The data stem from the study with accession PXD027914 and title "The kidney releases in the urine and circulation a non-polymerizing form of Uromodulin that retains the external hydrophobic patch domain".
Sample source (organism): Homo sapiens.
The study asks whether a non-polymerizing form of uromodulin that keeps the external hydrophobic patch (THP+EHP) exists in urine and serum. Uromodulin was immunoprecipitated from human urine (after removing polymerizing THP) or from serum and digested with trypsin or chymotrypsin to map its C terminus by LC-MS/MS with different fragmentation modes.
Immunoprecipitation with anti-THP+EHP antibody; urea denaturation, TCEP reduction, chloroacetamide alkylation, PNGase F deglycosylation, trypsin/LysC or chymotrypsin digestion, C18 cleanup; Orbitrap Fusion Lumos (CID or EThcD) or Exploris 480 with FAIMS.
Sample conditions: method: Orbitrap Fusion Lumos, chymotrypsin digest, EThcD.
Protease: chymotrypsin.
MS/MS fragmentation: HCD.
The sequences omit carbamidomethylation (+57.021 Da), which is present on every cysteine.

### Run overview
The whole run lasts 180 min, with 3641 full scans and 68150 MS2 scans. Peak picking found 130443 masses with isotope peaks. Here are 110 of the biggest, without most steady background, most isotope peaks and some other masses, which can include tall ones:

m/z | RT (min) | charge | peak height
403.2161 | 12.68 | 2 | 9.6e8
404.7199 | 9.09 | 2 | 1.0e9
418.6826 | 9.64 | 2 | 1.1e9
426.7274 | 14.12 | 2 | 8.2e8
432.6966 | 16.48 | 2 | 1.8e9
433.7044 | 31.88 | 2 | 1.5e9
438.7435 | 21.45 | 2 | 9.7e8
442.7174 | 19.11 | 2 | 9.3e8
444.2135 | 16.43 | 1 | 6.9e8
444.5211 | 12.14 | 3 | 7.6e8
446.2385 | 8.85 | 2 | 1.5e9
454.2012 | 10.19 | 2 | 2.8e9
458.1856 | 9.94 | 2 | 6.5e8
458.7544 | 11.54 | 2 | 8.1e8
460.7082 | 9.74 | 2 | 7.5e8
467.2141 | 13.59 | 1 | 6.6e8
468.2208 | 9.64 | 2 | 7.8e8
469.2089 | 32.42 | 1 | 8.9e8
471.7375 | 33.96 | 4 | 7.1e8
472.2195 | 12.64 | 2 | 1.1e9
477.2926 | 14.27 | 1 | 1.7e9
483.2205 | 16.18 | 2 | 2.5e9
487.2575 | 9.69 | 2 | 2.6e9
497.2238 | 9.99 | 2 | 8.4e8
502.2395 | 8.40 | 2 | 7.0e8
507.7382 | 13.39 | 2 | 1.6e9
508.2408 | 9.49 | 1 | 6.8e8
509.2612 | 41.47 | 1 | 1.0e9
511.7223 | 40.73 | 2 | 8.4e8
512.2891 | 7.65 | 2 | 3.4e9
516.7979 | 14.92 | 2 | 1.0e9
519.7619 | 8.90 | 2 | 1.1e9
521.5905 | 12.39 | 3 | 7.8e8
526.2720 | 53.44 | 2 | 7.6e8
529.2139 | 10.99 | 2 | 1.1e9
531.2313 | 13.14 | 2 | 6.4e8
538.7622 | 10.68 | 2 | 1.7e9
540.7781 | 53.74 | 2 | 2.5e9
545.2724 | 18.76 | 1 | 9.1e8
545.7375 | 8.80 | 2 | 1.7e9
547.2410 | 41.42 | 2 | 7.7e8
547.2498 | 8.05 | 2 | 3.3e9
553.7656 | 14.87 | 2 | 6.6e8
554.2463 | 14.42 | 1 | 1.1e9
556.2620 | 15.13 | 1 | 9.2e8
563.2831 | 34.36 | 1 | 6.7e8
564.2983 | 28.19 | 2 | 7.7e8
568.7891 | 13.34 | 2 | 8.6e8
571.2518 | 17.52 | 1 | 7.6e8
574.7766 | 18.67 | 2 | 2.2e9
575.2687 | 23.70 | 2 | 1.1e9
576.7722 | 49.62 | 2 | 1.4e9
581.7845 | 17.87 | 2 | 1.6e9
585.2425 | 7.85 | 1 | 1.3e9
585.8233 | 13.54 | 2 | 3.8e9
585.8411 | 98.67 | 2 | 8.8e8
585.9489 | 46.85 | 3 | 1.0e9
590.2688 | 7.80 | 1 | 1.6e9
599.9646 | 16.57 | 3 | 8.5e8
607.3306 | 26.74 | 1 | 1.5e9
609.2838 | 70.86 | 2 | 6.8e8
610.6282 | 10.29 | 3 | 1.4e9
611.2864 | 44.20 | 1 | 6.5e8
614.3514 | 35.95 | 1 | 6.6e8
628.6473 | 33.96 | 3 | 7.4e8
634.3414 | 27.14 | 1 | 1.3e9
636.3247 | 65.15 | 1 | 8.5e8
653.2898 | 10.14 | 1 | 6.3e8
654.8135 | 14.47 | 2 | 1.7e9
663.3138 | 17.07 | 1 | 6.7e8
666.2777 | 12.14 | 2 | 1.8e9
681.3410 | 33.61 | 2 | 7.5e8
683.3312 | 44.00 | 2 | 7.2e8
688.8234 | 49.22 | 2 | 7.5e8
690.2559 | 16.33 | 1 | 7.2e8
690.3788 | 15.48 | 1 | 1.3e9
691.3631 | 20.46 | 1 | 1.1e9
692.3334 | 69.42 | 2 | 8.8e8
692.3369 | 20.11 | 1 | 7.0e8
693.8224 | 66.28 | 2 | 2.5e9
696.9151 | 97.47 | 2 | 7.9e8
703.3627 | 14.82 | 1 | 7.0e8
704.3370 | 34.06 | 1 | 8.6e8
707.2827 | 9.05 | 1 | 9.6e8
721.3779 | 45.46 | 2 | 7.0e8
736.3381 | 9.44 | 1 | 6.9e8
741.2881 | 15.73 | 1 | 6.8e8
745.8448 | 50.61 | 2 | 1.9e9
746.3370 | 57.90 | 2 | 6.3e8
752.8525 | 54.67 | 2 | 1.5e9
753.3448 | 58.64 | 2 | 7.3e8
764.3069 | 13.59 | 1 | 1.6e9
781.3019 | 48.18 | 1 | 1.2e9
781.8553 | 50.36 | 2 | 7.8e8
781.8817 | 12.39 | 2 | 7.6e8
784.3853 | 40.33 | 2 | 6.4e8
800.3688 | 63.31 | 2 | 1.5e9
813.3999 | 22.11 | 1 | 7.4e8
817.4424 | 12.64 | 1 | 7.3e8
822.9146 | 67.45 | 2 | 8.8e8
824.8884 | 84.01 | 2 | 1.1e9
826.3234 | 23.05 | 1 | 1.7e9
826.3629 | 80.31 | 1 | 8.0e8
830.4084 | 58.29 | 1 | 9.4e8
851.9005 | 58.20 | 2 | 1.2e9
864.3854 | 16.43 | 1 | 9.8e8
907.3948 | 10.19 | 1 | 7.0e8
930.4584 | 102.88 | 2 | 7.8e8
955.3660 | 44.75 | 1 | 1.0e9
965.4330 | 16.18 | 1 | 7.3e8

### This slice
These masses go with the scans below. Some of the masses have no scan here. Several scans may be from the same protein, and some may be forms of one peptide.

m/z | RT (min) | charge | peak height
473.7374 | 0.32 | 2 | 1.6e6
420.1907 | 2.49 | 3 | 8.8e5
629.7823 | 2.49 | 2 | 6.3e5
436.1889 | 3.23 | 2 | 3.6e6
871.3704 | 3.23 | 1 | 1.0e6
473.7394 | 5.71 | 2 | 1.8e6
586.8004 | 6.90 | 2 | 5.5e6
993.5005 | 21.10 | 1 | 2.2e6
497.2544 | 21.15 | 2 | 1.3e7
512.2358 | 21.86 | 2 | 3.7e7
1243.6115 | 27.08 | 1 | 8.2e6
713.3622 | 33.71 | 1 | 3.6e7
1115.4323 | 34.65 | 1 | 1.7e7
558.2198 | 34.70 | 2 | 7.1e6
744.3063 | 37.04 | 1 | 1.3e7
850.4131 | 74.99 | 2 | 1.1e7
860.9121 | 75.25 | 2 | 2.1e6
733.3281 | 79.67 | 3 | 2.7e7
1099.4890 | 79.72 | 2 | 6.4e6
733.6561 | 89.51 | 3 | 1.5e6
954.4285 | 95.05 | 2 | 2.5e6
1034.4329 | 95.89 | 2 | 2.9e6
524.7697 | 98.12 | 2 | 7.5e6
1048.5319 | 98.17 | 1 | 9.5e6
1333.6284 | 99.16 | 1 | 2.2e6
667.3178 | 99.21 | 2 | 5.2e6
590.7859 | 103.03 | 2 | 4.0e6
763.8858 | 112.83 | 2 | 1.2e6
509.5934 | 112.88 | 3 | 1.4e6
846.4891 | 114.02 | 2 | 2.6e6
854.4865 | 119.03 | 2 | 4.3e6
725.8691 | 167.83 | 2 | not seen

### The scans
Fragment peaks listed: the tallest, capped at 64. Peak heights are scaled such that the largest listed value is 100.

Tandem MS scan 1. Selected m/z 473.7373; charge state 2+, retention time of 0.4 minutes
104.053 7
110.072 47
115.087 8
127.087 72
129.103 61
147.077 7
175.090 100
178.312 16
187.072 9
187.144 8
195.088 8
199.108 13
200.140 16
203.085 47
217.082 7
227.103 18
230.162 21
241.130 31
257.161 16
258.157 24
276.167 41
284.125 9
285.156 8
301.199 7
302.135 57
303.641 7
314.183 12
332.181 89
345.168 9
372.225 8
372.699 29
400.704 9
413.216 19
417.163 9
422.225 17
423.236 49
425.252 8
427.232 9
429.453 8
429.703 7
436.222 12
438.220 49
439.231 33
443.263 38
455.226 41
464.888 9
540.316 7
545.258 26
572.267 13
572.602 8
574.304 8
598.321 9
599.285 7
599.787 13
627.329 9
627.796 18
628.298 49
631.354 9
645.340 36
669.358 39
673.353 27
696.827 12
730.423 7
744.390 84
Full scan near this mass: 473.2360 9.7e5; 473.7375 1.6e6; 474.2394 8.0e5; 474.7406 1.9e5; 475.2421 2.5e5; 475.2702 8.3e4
Peak labels: 302.135 y_3 | 417.163 y_4 | 545.258 y_5 | 673.353 y_6 | 744.390 y_7 | 372.699 y_7^2 | 438.220 y_8^2 | 203.085 b_2 | 645.340 b_6 | 436.222 b_8^2 | 187.072 y_2-H2O | 284.125 y_3-H2O | 429.703 y_8-NH3^2 | 627.329 b_6-H2O | 175.090 a_2 | 372.225 KKD internal | 443.263 AKKD internal | 104.053 imm. M
Sequence: AMAKKDPEG
Estimated probability: 99%

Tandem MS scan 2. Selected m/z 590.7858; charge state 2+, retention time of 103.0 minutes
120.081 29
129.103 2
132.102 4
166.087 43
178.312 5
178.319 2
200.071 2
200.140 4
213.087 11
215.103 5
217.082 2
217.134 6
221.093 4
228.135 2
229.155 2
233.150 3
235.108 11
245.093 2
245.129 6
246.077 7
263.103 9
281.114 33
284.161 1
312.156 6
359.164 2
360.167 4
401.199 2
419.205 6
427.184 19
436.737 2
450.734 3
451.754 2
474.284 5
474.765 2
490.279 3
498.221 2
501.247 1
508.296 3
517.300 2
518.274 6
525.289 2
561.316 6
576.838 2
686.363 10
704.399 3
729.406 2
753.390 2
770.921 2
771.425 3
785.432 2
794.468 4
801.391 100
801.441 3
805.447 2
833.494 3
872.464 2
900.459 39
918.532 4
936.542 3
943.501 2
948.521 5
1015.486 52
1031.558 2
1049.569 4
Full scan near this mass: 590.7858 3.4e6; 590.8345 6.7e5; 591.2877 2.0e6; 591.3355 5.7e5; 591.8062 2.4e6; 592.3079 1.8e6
Peak labels: 166.087 y_1 | 281.114 y_2 | 263.103 b_2 | 419.205 b_3 | 518.274 b_4 | 686.363 b_6 | 801.391 b_7 | 401.199 b_7^2 | 900.459 b_8 | 450.734 b_8^2 | 1015.486 b_9 | 245.093 b_2-H2O | 501.247 b_4-NH3 | 235.108 a_2 | 490.279 a_4 | 872.464 a_8 | 213.087 PD internal | 215.103 DV internal | 312.156 PDV internal | 427.184 PDVD internal | 474.284 FRVA internal | 120.081 imm. F
Sequence: DFRVAPDVDF
Estimated probability: 95%

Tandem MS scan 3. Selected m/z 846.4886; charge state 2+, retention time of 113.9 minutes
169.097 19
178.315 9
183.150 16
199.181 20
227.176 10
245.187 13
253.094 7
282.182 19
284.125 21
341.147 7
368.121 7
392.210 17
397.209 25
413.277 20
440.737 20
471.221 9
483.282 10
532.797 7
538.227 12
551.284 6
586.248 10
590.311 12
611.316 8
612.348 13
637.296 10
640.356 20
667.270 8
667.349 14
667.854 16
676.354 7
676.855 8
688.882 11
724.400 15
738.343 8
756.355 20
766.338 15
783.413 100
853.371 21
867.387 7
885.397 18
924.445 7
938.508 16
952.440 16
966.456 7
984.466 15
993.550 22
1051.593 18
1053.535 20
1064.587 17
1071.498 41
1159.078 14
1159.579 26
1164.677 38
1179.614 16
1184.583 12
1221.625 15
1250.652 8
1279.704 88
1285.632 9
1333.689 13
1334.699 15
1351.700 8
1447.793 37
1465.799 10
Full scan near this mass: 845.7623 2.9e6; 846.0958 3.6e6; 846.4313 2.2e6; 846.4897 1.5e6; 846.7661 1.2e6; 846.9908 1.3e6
Peak labels: 245.187 y_2 | 413.277 y_4 | 1465.799 y_14 | 227.176 b_2 | 938.508 b_9 | 1051.593 b_10 | 1164.677 b_11 | 1279.704 b_12 | 640.356 b_12^2 | 688.882 b_13^2 | 1447.793 b_14 | 724.400 b_14^2 | 199.181 a_2 | 282.182 PAI internal | 284.125 DPA internal | 397.209 IDPA internal
Sequence: IIGATNRPDIIDPAIL
Estimated probability: 90%

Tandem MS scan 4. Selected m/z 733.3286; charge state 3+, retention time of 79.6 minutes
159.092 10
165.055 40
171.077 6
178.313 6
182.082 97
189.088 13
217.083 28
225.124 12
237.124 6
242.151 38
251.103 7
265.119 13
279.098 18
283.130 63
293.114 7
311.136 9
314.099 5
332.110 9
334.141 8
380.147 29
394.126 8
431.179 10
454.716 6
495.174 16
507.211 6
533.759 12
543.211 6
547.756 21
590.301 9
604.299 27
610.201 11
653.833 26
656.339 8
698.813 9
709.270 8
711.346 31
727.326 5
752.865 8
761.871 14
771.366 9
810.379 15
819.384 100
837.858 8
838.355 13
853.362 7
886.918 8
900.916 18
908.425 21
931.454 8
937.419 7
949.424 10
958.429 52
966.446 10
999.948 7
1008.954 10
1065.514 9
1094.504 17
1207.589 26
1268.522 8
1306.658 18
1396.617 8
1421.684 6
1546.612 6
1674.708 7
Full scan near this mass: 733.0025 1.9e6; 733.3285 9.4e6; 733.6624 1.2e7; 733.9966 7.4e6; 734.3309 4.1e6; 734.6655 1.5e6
Peak labels: 182.082 y_1 | 283.130 y_2 | 242.151 b_2 | 656.339 b_6 | 771.366 b_7 | 908.425 b_8 | 454.716 b_8^2 | 1094.504 b_9 | 547.756 b_9^2 | 1207.589 b_10 | 604.299 b_10^2 | 1306.658 b_11 | 653.833 b_11^2 | 1421.684 b_12 | 711.346 b_12^2 | 761.871 b_13^2 | 819.384 b_14^2 | 900.916 b_15^2 | 958.429 b_16^2 | 1008.954 b_17^2 | 265.119 y_2-H2O | 380.147 y_3-H2O | 543.211 y_4-H2O | 225.124 b_2-NH3 | 752.865 b_13-H2O^2 | 810.379 b_14-H2O^2 | 949.424 b_16-H2O^2 | 999.948 b_17-H2O^2 | 727.326 p-H2O^3 | 189.088 DT-CO internal | 217.083 DT internal | 251.103 DY-CO internal | 279.098 DY internal | 314.099 DTD-H2O internal | 332.110 DTD internal | 394.126 DYD internal | 431.179 VDTD internal | 495.174 DTDY internal | 159.092 imm. W
Sequence: LQKGNDDHWIVDTDYDTY
Estimated probability: 99%

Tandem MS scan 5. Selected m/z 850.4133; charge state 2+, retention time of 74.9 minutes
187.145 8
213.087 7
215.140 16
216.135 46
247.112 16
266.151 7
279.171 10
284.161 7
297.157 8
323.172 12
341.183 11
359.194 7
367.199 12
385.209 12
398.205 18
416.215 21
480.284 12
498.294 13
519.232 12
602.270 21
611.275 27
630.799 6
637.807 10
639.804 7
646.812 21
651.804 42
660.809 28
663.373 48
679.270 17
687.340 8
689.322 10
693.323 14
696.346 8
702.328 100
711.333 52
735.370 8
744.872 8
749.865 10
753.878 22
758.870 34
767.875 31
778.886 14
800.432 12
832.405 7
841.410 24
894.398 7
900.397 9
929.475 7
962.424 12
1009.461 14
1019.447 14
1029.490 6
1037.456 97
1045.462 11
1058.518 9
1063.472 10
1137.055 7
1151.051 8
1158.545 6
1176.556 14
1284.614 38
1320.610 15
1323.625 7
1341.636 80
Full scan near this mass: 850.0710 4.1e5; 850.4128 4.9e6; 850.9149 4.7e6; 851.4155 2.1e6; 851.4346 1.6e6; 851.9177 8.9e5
Peak labels: 279.171 y_2 | 663.373 y_6 | 800.432 y_7 | 929.475 y_8 | 1058.518 y_9 | 1284.614 y_11 | 1341.636 y_12 | 735.370 y_13^2 | 778.886 y_14^2 | 359.194 b_3 | 416.215 b_4 | 900.397 b_8 | 1037.456 b_9 | 519.232 b_9^2 | 611.275 b_11^2 | 1320.610 b_12 | 660.809 b_12^2 | 711.333 b_13^2 | 767.875 b_14^2 | 1323.625 y_12-H2O | 213.087 b_2-H2O | 341.183 b_3-H2O | 398.205 b_4-H2O | 1019.447 b_9-H2O | 602.270 b_11-H2O^2 | 651.804 b_12-H2O^2 | 702.328 b_13-H2O^2 | 758.870 b_14-H2O^2 | 1009.461 a_9 | 841.410 p-H2O^2 | 187.145 TL-CO internal | 215.140 TL internal | 216.135 SK internal | 266.151 PSV-H2O internal | 284.161 PSV internal | 385.209 PSVT internal | 498.294 PSVTL internal
Sequence: [Acetyl]-TSKGPEEEHPSVTLF
Estimated probability: 99%

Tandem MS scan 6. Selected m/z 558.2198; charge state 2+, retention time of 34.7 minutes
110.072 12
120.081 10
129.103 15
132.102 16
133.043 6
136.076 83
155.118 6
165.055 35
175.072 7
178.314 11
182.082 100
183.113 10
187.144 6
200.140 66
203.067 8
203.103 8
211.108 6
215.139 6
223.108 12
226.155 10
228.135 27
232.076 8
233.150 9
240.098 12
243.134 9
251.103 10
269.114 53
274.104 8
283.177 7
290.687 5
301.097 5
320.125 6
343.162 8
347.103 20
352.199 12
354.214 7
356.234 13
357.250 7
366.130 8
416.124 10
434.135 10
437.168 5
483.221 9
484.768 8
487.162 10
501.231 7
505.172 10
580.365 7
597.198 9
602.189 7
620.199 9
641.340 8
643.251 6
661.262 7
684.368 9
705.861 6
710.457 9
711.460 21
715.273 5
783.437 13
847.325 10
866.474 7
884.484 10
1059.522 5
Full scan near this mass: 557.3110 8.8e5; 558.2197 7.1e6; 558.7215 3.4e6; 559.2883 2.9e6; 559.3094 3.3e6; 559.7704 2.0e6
Peak labels: 182.082 y_1 | 269.114 y_2 | 228.135 b_2 | 343.162 b_3 | 501.231 b_5 | 661.262 b_6 | 847.325 b_8 | 251.103 y_2-H2O | 366.130 y_3-H2O | 437.168 y_4-H2O | 597.198 y_5-H2O | 211.108 b_2-NH3 | 483.221 b_5-H2O | 643.251 b_6-H2O | 715.273 b_7-NH3 | 200.140 a_2 | 175.072 DS-CO internal | 203.067 DS internal | 232.076 CA internal | 274.104 DGT internal | 347.103 CAD internal | 434.135 DGTC internal | 133.043 imm. C(cam) | 136.076 imm. Y
Sequence: NLDGTCADSY
Estimated probability: 99%

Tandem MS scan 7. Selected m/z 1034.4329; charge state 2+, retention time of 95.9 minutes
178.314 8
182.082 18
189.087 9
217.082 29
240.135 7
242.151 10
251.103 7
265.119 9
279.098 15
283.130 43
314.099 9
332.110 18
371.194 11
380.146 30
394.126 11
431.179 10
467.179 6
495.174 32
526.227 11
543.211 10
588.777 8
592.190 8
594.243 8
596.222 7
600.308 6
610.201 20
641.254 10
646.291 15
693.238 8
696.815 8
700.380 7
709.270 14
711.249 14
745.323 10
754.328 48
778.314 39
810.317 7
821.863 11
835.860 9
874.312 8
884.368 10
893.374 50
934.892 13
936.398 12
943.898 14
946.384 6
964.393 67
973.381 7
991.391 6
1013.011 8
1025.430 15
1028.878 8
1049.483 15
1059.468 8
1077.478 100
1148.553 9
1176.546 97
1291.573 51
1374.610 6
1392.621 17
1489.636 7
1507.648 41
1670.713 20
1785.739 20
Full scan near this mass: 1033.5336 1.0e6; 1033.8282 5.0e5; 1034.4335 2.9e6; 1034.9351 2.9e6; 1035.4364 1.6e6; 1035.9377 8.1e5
Compared with scan 4, this peptide measures about 130.11 Da lighter. The peaks in common include scan 4's y_1 and y_2. Moved by the same mass: scan 4's b_6 to 526.227 (b_5 here), b_7 to 641.254 (b_6 here), b_8 to 778.314 (b_7 here), b_9 to 964.393 (b_8 here), b_10 to 1077.478 (b_9 here).
Peak labels: 182.082 y_1 | 283.130 y_2 | 991.391 y_8 | 240.135 b_2 | 526.227 b_5 | 641.254 b_6 | 778.314 b_7 | 964.393 b_8 | 1077.478 b_9 | 1176.546 b_10 | 588.777 b_10^2 | 1291.573 b_11 | 646.291 b_11^2 | 1392.621 b_12 | 696.815 b_12^2 | 1507.648 b_13 | 754.328 b_13^2 | 1670.713 b_14 | 835.860 b_14^2 | 1785.739 b_15 | 893.374 b_15^2 | 943.898 b_16^2 | 265.119 y_2-H2O | 380.146 y_3-H2O | 543.211 y_4-H2O | 874.312 y_7-H2O | 973.381 y_8-H2O | 946.384 b_8-H2O | 1059.468 b_9-H2O | 1374.610 b_12-H2O | 1489.636 b_13-H2O | 745.323 b_13-H2O^2 | 884.368 b_15-H2O^2 | 934.892 b_16-H2O^2 | 936.398 a_8 | 1049.483 a_9 | 1148.553 a_10 | 1025.430 p-H2O^2 | 189.087 DT-CO internal | 217.082 DT internal | 251.103 DY-CO internal | 279.098 DY internal | 314.099 DTD-H2O internal | 332.110 DTD internal | 394.126 DYD internal | 431.179 VDTD internal | 495.174 DTDY internal
Sequence: [Gln->pyro-Glu]-QKGNDDHWIVDTDYDTY
Estimated probability: 99%

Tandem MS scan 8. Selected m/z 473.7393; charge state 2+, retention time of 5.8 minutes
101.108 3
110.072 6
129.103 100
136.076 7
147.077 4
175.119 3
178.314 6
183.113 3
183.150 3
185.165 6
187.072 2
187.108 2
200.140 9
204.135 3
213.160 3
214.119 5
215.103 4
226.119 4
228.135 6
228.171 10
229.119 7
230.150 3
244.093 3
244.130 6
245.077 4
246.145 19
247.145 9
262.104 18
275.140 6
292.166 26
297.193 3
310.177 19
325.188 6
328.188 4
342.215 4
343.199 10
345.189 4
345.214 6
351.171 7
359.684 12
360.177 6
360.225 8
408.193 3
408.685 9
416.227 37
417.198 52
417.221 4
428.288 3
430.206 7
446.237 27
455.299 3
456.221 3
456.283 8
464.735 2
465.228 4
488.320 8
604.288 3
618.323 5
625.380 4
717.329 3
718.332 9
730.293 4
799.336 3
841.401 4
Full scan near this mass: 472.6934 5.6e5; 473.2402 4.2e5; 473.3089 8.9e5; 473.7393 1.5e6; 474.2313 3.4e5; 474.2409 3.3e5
Peak labels: 246.145 y_2 | 618.323 y_5 | 416.227 y_7^2 | 351.171 b_6^2 | 408.193 b_7^2 | 228.135 y_2-H2O | 229.119 y_2-NH3 | 464.735 p-H2O^2 | 465.228 p-NH3^2
Sequence: DGRSERNL
Estimated probability: 65%

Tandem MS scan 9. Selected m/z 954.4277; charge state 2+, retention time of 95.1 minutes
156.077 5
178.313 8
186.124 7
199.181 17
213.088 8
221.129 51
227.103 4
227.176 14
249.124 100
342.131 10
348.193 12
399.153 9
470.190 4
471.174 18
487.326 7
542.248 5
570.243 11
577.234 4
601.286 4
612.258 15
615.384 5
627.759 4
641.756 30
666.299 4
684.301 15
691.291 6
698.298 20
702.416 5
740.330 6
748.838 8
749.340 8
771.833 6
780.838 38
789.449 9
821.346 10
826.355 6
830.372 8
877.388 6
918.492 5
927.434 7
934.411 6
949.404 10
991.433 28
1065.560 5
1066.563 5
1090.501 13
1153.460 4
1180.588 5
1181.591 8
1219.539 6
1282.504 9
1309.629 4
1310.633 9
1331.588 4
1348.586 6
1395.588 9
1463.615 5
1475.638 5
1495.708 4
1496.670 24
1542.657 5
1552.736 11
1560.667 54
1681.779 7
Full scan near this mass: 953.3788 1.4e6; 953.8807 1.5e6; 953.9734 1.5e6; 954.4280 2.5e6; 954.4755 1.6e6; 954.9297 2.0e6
Peak labels: 740.330 y_6 | 877.388 y_7 | 934.411 y_8 | 991.433 y_9 | 1090.501 y_10 | 1219.539 y_11 | 1348.586 y_12 | 1463.615 y_13 | 1560.667 y_14 | 780.838 y_14^2 | 830.372 y_15^2 | 249.124 b_2 | 348.193 b_3 | 927.434 y_9-CH4SO | 1496.670 y_14-CH4SO | 1542.657 y_14-H2O | 748.838 y_14-CH4SO^2 | 771.833 y_14-H2O^2 | 221.129 a_2 | 213.088 PD internal | 342.131 PDE internal | 471.174 PDEE internal | 570.243 PDEEV internal | 749.340 y_14-CH4SO^2+i
Sequence: TFVPDEEVGGHQGM[Oxidation]ELF
Estimated probability: 99%

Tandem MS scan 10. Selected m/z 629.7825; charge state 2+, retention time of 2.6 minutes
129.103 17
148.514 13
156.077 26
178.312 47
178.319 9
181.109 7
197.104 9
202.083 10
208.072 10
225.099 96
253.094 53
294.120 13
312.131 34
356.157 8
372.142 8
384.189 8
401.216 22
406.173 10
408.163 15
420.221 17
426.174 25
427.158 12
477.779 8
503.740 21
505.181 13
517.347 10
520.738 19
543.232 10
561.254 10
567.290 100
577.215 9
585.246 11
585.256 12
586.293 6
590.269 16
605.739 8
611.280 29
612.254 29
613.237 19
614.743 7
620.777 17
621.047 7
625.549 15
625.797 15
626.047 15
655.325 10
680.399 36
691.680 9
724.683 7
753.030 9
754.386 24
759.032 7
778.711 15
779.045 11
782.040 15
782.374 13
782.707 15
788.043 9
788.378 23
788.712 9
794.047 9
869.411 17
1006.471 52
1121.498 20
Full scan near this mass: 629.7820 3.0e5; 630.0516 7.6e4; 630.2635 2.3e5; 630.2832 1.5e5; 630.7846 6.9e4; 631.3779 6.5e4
Peak labels: 356.157 y_3 | 754.386 y_6 | 869.411 y_7 | 1006.471 y_8 | 503.740 y_8^2 | 1121.498 y_9 | 561.254 y_9^2 | 253.094 b_2 | 505.181 b_4 | 520.738 b_8^2 | 585.256 b_9^2 | 372.142 b_3-H2O | 225.099 a_2 | 620.777 p-H2O^2
Sequence: HDHDERLHEA
Estimated probability: 99%

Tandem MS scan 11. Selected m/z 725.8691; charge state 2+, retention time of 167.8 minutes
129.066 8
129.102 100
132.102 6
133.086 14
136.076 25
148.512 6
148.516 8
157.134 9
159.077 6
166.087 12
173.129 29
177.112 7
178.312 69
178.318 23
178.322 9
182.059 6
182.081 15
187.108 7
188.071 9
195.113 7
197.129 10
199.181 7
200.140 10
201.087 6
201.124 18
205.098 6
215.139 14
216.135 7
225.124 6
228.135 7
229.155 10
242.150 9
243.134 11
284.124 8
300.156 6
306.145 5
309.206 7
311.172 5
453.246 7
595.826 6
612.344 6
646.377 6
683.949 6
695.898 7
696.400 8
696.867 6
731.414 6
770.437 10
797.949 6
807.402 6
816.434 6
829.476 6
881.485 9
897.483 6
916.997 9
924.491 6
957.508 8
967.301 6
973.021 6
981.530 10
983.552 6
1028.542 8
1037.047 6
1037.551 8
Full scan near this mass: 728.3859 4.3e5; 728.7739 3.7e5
Peak labels: no ion series assigned
Sequence: unidentified

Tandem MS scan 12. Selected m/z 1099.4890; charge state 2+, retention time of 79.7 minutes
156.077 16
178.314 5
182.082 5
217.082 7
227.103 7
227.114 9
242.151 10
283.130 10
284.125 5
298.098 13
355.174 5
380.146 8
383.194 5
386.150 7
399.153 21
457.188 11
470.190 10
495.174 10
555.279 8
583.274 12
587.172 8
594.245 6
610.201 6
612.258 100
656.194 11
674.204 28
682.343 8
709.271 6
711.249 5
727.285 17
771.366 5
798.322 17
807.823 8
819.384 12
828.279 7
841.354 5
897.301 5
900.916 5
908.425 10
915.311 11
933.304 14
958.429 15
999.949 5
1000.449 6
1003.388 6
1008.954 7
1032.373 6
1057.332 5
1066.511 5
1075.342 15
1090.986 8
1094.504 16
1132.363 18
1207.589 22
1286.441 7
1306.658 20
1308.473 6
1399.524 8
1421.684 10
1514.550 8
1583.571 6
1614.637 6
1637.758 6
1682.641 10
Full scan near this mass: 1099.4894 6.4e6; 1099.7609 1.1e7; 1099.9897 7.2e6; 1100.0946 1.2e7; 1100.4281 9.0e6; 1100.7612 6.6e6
The same neutral mass as scan 4, in a different charge state and at about the same time. Recurring here: scan 4's b_11, b_12, b_14^2, b_15^2, b_16^2, b_17^2, y_1 and y_2.
Peak labels: 182.082 y_1 | 283.130 y_2 | 242.151 b_2 | 771.366 b_7 | 908.425 b_8 | 1094.504 b_9 | 1207.589 b_10 | 1306.658 b_11 | 1421.684 b_12 | 1637.758 b_14 | 819.384 b_14^2 | 900.916 b_15^2 | 958.429 b_16^2 | 1008.954 b_17^2 | 380.146 y_3-H2O | 999.949 b_17-H2O^2 | 1000.449 b_17-NH3^2 | 1066.511 a_9 | 1090.986 p-NH3^2 | 495.174 DTDY internal
Sequence: LQKGNDDHWIVDTDYDTY
Estimated probability: 99%

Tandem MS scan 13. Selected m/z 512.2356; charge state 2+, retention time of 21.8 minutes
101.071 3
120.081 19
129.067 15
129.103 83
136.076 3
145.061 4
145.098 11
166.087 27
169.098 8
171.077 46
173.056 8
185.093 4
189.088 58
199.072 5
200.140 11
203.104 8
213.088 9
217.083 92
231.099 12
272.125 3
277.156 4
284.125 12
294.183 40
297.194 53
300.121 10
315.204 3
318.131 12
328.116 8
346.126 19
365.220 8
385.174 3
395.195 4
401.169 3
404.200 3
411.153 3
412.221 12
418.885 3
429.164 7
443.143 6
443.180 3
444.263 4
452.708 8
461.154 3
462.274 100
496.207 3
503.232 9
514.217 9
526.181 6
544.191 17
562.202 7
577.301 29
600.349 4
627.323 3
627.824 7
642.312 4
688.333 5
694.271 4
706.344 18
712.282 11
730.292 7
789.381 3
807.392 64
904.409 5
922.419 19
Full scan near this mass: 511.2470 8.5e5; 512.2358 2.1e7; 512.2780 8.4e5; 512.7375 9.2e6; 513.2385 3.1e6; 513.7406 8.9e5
Peak labels: 166.087 y_1 | 294.183 y_2 | 365.220 y_3 | 462.274 y_4 | 577.301 y_5 | 706.344 y_6 | 807.392 y_7 | 404.200 y_7^2 | 922.419 y_8 | 217.083 b_2 | 318.131 b_3 | 562.202 b_5 | 730.292 b_7 | 277.156 y_2-NH3 | 444.263 y_4-H2O | 688.333 y_6-H2O | 789.381 y_7-H2O | 395.195 y_7-H2O^2 | 904.409 y_8-H2O | 452.708 y_8-H2O^2 | 199.072 b_2-H2O | 300.121 b_3-H2O | 429.164 b_4-H2O | 544.191 b_5-H2O | 712.282 b_7-H2O | 189.088 a_2 | 503.232 p-H2O^2 | 169.098 PA internal | 185.093 DP-CO internal | 200.140 AK internal | 203.104 TE-CO internal | 213.088 DP internal | 231.099 TE internal | 284.125 DPA internal | 297.194 PAK internal | 328.116 DTE-H2O internal | 346.126 DTE internal | 412.221 DPAK internal | 443.180 TEDP internal | 461.154 DTED internal | 120.081 imm. F
Sequence: TDTEDPAKF
Estimated probability: 99%

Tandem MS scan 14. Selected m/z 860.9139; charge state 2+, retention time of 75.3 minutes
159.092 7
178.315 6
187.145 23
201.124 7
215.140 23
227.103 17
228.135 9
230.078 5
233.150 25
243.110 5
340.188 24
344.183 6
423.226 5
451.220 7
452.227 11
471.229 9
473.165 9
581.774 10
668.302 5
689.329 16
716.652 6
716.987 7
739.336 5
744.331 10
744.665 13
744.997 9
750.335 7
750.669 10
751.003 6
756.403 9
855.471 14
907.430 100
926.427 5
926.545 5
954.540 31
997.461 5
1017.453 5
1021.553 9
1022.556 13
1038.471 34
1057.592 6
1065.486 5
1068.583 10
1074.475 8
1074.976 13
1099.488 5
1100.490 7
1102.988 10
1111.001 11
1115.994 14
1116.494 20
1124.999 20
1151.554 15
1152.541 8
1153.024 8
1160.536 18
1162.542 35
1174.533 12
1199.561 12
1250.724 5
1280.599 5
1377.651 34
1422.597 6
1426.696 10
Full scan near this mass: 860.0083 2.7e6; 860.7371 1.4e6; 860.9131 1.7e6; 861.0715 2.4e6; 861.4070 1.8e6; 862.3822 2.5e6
Peak labels: 452.227 y_3 | 668.302 y_5 | 739.336 y_6 | 907.430 y_8 | 1038.471 y_9 | 1151.554 y_10 | 1280.599 y_11 | 1377.651 y_12 | 689.329 y_12^2 | 215.140 b_2 | 344.183 b_3 | 423.226 b_4-H2O | 187.145 a_2 | 340.188 LEP internal | 471.229 PEIM internal
Sequence: TLEPEIMPAATDNRY
Estimated probability: 99%
Likely interfering peptide: INISRGDVVNQDDLY/2 at m/z 860.93, with 228.135 b_2 | 756.403 b_7 | 855.471 b_8 | 954.540 b_9 | 1068.583 b_10 | 1426.696 b_13

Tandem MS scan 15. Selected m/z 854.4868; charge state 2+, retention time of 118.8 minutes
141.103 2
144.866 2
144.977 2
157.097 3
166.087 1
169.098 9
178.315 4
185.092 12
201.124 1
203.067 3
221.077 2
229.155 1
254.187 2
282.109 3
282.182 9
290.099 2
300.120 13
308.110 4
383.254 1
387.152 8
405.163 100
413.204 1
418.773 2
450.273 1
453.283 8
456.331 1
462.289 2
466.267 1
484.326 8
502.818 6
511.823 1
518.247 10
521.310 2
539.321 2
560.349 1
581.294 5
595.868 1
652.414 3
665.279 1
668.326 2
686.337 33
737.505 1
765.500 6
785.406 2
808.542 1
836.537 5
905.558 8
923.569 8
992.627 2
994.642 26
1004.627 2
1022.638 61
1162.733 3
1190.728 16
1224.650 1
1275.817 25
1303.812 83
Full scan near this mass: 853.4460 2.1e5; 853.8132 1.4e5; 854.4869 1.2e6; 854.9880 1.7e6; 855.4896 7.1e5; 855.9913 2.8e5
Peak labels: 221.077 y_2 | 308.110 y_3 | 405.163 y_4 | 518.247 y_5 | 686.337 y_7 | 785.406 y_8 | 1224.650 y_13 | 484.326 b_4 | 652.414 b_6 | 765.500 b_7 | 836.537 b_8 | 418.773 b_8^2 | 923.569 b_9 | 462.289 b_9^2 | 1022.638 b_10 | 511.823 b_10^2 | 560.349 b_11^2 | 1190.728 b_12 | 595.868 b_12^2 | 1303.812 b_13 | 203.067 y_2-H2O | 290.099 y_3-H2O | 387.152 y_4-H2O | 668.326 y_7-H2O | 905.558 b_9-H2O | 453.283 b_9-H2O^2 | 1004.627 b_10-H2O | 502.818 b_10-H2O^2 | 456.331 a_4 | 737.505 a_7 | 808.542 a_8 | 994.642 a_10 | 1162.733 a_12 | 1275.817 a_13 | 141.103 PA-CO internal | 157.097 PS-CO internal | 169.098 PA internal | 185.092 PS internal | 282.109 PSD-H2O internal | 282.182 LPA internal | 300.120 PSD internal | 413.204 LPSD internal | 466.267 PALPS internal | 539.321 PALASV internal | 581.294 PALPSD internal
Sequence: TRLLPALASVPALPSDS
Estimated probability: 99%

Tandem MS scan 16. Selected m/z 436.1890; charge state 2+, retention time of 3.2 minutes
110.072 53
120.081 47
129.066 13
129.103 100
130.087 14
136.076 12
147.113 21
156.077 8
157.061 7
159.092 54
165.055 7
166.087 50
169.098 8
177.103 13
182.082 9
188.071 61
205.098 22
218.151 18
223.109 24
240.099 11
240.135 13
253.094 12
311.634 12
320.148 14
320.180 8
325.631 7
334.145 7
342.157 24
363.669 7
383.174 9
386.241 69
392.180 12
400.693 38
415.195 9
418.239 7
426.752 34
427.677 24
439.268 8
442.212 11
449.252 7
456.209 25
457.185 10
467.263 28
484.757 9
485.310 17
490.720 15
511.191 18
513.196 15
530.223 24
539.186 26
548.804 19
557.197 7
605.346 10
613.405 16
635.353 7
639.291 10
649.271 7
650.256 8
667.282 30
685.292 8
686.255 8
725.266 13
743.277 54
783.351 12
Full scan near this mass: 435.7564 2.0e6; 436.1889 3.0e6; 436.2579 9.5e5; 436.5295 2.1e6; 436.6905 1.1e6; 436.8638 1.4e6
Peak labels: 205.098 y_1 | 342.157 y_2 | 457.185 y_3 | 686.255 y_5 | 743.277 y_6 | 415.195 b_4 | 530.223 b_5 | 667.282 b_6 | 334.145 b_6^2 | 725.266 y_6-H2O | 169.098 b_2-NH3 | 513.196 b_5-NH3 | 649.271 b_6-H2O | 650.256 b_6-NH3 | 325.631 b_6-NH3^2 | 639.291 a_6 | 427.677 p-NH3^2 | 110.072 imm. H | 159.092 imm. W
Sequence: KGNDDHW
Estimated probability: 99%

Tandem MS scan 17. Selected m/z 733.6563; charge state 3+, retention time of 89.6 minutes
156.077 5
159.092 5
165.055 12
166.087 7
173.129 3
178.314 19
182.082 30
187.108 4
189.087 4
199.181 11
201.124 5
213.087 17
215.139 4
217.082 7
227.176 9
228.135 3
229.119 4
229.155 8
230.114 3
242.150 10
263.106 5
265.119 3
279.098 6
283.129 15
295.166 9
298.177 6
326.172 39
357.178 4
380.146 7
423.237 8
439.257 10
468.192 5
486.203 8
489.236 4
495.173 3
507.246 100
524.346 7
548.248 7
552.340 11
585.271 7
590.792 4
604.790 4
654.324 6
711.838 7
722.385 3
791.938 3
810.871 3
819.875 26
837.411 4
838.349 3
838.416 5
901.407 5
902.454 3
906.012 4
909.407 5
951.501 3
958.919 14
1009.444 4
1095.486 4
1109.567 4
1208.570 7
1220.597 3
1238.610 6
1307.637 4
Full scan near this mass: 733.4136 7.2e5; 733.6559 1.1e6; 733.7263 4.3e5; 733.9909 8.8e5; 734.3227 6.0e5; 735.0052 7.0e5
Relative to scan 4, this peptide measures about 0.98 Da heavier. Recurring here: that scan's b_2, y_1 and y_2. Moved by the same mass, divided by the ion's charge: that scan's b_8 to 909.407, b_9 to 1095.486, b_9^2 to 548.248, b_10 to 1208.570, b_10^2 to 604.790.
Peak labels: 182.082 y_1 | 283.129 y_2 | 242.150 b_2 | 909.407 b_8 | 1095.486 b_9 | 548.248 b_9^2 | 1208.570 b_10 | 604.790 b_10^2 | 1307.637 b_11 | 654.324 b_11^2 | 711.838 b_12^2 | 819.875 b_14^2 | 901.407 b_15^2 | 958.919 b_16^2 | 1009.444 b_17^2 | 265.119 y_2-H2O | 380.146 y_3-H2O | 810.871 b_14-H2O^2 | 495.173 DTDY internal | 159.092 imm. W
Sequence: LQKGN[Deamidated]DDHWIVDTDYDTY
Estimated probability: 90%

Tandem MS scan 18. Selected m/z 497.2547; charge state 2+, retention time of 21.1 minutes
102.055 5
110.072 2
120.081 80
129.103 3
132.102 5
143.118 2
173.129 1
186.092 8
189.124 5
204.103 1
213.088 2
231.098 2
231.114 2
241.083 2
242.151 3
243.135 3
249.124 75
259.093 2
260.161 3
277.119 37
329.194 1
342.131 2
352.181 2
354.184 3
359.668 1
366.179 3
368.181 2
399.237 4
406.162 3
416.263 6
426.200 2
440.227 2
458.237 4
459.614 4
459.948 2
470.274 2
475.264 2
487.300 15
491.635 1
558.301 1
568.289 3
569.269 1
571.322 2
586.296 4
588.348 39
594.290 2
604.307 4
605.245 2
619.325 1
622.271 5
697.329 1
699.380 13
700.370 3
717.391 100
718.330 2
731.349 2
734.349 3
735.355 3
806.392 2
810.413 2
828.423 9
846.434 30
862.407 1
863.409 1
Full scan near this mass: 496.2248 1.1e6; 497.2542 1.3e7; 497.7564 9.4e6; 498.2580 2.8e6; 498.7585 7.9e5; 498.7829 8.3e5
Peak labels: 132.102 y_1 | 260.161 y_2 | 416.263 y_3 | 487.300 y_4 | 588.348 y_5 | 717.391 y_6 | 846.434 y_7 | 277.119 b_2 | 406.162 b_3 | 734.349 b_6 | 862.407 b_7 | 242.151 y_2-H2O | 243.135 y_2-NH3 | 399.237 y_3-NH3 | 470.274 y_4-NH3 | 571.322 y_5-NH3 | 699.380 y_6-H2O | 700.370 y_6-NH3 | 828.423 y_7-H2O | 249.124 a_2 | 213.088 ET-H2O internal | 231.098 ET internal | 241.083 EE-H2O internal | 259.093 EE internal | 329.194 TAR internal | 458.237 ETAR internal | 102.055 imm. E | 120.081 imm. F | 863.409 b_7+i
Sequence: FEETARQL
Estimated probability: 99%

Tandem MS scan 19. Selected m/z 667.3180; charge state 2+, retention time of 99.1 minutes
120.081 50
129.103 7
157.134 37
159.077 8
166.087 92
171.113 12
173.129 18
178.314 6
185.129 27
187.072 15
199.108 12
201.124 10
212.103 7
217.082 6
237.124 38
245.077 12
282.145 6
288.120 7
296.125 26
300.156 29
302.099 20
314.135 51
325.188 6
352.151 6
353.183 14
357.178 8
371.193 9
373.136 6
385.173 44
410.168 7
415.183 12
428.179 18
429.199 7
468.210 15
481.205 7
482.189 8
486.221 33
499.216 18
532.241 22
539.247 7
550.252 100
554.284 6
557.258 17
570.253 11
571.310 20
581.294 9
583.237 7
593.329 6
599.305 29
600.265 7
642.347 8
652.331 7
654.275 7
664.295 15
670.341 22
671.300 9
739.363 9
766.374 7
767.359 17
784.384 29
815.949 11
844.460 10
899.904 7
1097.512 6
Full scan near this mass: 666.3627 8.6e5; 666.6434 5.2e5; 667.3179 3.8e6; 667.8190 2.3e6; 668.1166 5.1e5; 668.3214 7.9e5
Peak labels: 166.087 y_1 | 237.124 y_2 | 352.151 y_3 | 550.252 y_5 | 664.295 y_6 | 185.129 b_2 | 300.156 b_3 | 429.199 b_4 | 486.221 b_5 | 599.305 b_6 | 670.341 b_7 | 784.384 b_8 | 1097.512 b_11 | 532.241 y_5-H2O | 282.145 b_3-H2O | 468.210 b_5-H2O | 581.294 b_6-H2O | 652.331 b_7-H2O | 766.374 b_8-H2O | 767.359 b_8-NH3 | 157.134 a_2 | 571.310 a_6 | 642.347 a_7 | 159.077 EG-CO internal | 171.113 GI internal | 187.072 EG internal | 199.108 PT internal | 212.103 NP internal | 217.082 TD internal | 245.077 DE internal | 288.120 TDA internal | 296.125 PTD-H2O internal | 302.099 DEG internal | 314.135 PTD internal | 371.193 EGIA internal | 385.173 PTDA internal | 415.183 LDEG internal | 428.179 NPTD internal | 120.081 imm. F
Sequence: ALDEGIANPTDAF
Estimated probability: 99%

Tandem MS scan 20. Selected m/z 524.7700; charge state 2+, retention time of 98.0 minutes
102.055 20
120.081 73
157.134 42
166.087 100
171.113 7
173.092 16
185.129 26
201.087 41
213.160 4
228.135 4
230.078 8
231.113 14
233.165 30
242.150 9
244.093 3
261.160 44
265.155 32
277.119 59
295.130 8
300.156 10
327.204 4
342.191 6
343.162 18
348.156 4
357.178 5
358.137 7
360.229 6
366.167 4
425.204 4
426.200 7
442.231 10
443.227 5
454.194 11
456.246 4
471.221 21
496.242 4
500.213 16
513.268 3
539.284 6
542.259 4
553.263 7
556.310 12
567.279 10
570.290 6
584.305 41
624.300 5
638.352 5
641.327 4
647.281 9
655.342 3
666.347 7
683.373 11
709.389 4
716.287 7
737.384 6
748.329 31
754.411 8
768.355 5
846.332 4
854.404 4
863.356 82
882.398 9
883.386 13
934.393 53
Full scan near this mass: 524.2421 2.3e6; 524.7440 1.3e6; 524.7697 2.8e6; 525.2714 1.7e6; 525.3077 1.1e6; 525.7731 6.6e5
Peak labels: 166.087 y_1 | 295.130 y_2 | 366.167 y_3 | 242.150 b_2 | 357.178 b_3 | 471.221 b_4 | 584.305 b_5 | 683.373 b_6 | 754.411 b_7 | 277.119 y_2-H2O | 348.156 y_3-H2O | 454.194 b_4-NH3 | 567.279 b_5-NH3 | 666.347 b_6-NH3 | 737.384 b_7-NH3 | 443.227 a_4 | 556.310 a_5 | 300.156 VAE internal | 327.204 NIV internal | 343.162 DNI internal | 358.137 QDN internal | 442.231 DNIV internal | 102.055 imm. E | 120.081 imm. F
Sequence: LQDNIVAEF
Estimated probability: 99%

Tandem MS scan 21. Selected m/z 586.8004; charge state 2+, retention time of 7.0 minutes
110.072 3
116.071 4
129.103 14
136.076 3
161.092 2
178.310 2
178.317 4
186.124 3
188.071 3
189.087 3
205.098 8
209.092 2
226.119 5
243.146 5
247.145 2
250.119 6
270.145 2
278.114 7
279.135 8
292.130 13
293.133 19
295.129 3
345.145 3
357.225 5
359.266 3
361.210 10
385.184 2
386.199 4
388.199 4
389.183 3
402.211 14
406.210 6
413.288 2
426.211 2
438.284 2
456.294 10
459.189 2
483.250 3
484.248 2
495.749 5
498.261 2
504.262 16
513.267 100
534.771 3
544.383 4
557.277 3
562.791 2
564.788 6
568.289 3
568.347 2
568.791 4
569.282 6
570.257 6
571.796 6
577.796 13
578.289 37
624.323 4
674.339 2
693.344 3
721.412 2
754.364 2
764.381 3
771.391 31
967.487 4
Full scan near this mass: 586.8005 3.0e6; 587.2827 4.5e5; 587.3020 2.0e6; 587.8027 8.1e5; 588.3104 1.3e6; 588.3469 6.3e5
Peak labels: 674.339 y_6 | 771.391 y_7 | 386.199 y_7^2 | 189.087 b_2 | 402.211 b_4 | 693.344 b_7 | 764.381 b_8 | 426.211 b_9^2 | 504.262 b_10^2 | 754.364 y_7-NH3 | 967.487 y_9-NH3 | 484.248 y_9-NH3^2 | 534.771 y_10-NH3^2 | 385.184 b_4-NH3 | 495.749 b_10-NH3^2 | 161.092 a_2 | 577.796 p-H2O^2 | 578.289 p-NH3^2 | 110.072 imm. H
Sequence: STGRPGHASRF
Estimated probability: 99%

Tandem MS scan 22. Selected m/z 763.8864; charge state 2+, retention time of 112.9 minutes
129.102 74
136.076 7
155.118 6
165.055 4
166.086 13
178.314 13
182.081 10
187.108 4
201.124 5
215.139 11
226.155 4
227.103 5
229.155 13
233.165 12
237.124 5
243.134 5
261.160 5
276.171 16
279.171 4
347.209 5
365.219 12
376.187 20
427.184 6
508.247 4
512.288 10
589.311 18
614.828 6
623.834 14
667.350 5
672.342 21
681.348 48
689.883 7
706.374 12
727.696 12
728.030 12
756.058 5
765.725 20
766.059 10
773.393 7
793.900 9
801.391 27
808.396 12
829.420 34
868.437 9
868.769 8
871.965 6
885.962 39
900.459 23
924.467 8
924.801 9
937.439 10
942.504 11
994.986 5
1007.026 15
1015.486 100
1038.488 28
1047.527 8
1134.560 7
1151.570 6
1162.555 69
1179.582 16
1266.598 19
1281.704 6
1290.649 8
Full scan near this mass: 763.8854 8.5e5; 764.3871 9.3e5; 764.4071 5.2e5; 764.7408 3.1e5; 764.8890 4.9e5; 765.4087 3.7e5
Against scan 2, this peptide measures about 346.20 Da heavier. Recurring here: scan 2's b_7, b_8, b_9 and y_1.
Peak labels: 166.086 y_1 | 237.124 y_2 | 365.219 y_3 | 512.288 y_4 | 706.374 y_12^2 | 589.311 b_5 | 801.391 b_7 | 900.459 b_8 | 1015.486 b_9 | 508.247 b_9^2 | 1162.555 b_10 | 1290.649 b_11 | 681.348 b_12^2 | 347.209 y_3-H2O | 623.834 y_11-H2O^2 | 672.342 b_12-H2O^2 | 773.393 a_7 | 1134.560 a_10 | 276.171 FK internal | 427.184 PDVD internal
Sequence: DFRVAPDVDFKAF
Estimated probability: 99%

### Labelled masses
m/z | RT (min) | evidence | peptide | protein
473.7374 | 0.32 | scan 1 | AMAKKDPEG | RBP4
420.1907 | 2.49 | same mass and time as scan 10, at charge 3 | HDHDERLHEA | ACY1
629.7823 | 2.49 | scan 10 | HDHDERLHEA | ACY1
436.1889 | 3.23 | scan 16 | KGNDDHW | RBP4
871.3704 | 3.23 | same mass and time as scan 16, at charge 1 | KGNDDHW | RBP4
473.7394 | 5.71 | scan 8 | DGRSERNL (uncertain) | RBP4, if the peptide is right
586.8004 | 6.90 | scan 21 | STGRPGHASRF | ACY1
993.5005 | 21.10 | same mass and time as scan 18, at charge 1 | FEETARQL | ACY1
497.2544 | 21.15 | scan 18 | FEETARQL | ACY1
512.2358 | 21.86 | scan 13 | TDTEDPAKF | RBP4
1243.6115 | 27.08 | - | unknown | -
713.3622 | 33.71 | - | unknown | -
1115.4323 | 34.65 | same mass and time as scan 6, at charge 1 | NLDGTCADSY | RBP4
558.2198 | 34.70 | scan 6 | NLDGTCADSY | RBP4
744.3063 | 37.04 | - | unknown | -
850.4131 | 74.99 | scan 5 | [Acetyl]-TSKGPEEEHPSVTLF | ACY1
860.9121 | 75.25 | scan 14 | TLEPEIMPAATDNRY | ACY1
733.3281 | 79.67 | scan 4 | LQKGNDDHWIVDTDYDTY | RBP4
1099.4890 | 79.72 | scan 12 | LQKGNDDHWIVDTDYDTY | RBP4
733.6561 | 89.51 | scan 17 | LQKGN[Deamidated]DDHWIVDTDYDTY | RBP4
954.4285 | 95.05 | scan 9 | TFVPDEEVGGHQGM[Oxidation]ELF | ACY1
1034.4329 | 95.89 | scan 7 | [Gln->pyro-Glu]-QKGNDDHWIVDTDYDTY | RBP4
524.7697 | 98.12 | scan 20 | LQDNIVAEF | RBP4
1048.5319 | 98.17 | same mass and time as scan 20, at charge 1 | LQDNIVAEF | RBP4
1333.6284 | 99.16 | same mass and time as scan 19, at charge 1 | ALDEGIANPTDAF | ACY1
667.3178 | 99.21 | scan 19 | ALDEGIANPTDAF | ACY1
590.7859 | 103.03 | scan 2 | DFRVAPDVDF | ACY1
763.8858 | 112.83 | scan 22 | DFRVAPDVDFKAF | ACY1
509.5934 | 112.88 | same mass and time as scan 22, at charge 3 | DFRVAPDVDFKAF | ACY1
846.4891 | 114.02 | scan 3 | IIGATNRPDIIDPAIL | VCP
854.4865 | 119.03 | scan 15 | TRLLPALASVPALPSDS | ACY1
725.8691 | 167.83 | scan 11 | unknown | -

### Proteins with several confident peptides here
- Scans 1, 4, 6, 7, 12, 13, 16, 17 and 20: 7 peptides of Retinol-binding protein 4 (RBP4, P02753). These scans cover residues 44-52, 55-63, 96-104, 115-132 and 142-151 of its 201 residues. Scan 8 may belong here too.
- Scans 2, 5, 9, 10, 14, 15, 18, 19, 21 and 22: 10 peptides of Aminoacylase-1 (ACY1, Q03154). These scans cover residues 2-16, 38-45, 142-158, 172-184, 200-210, 274-286, 337-351, 373-382 and 392-408 of its 408 residues.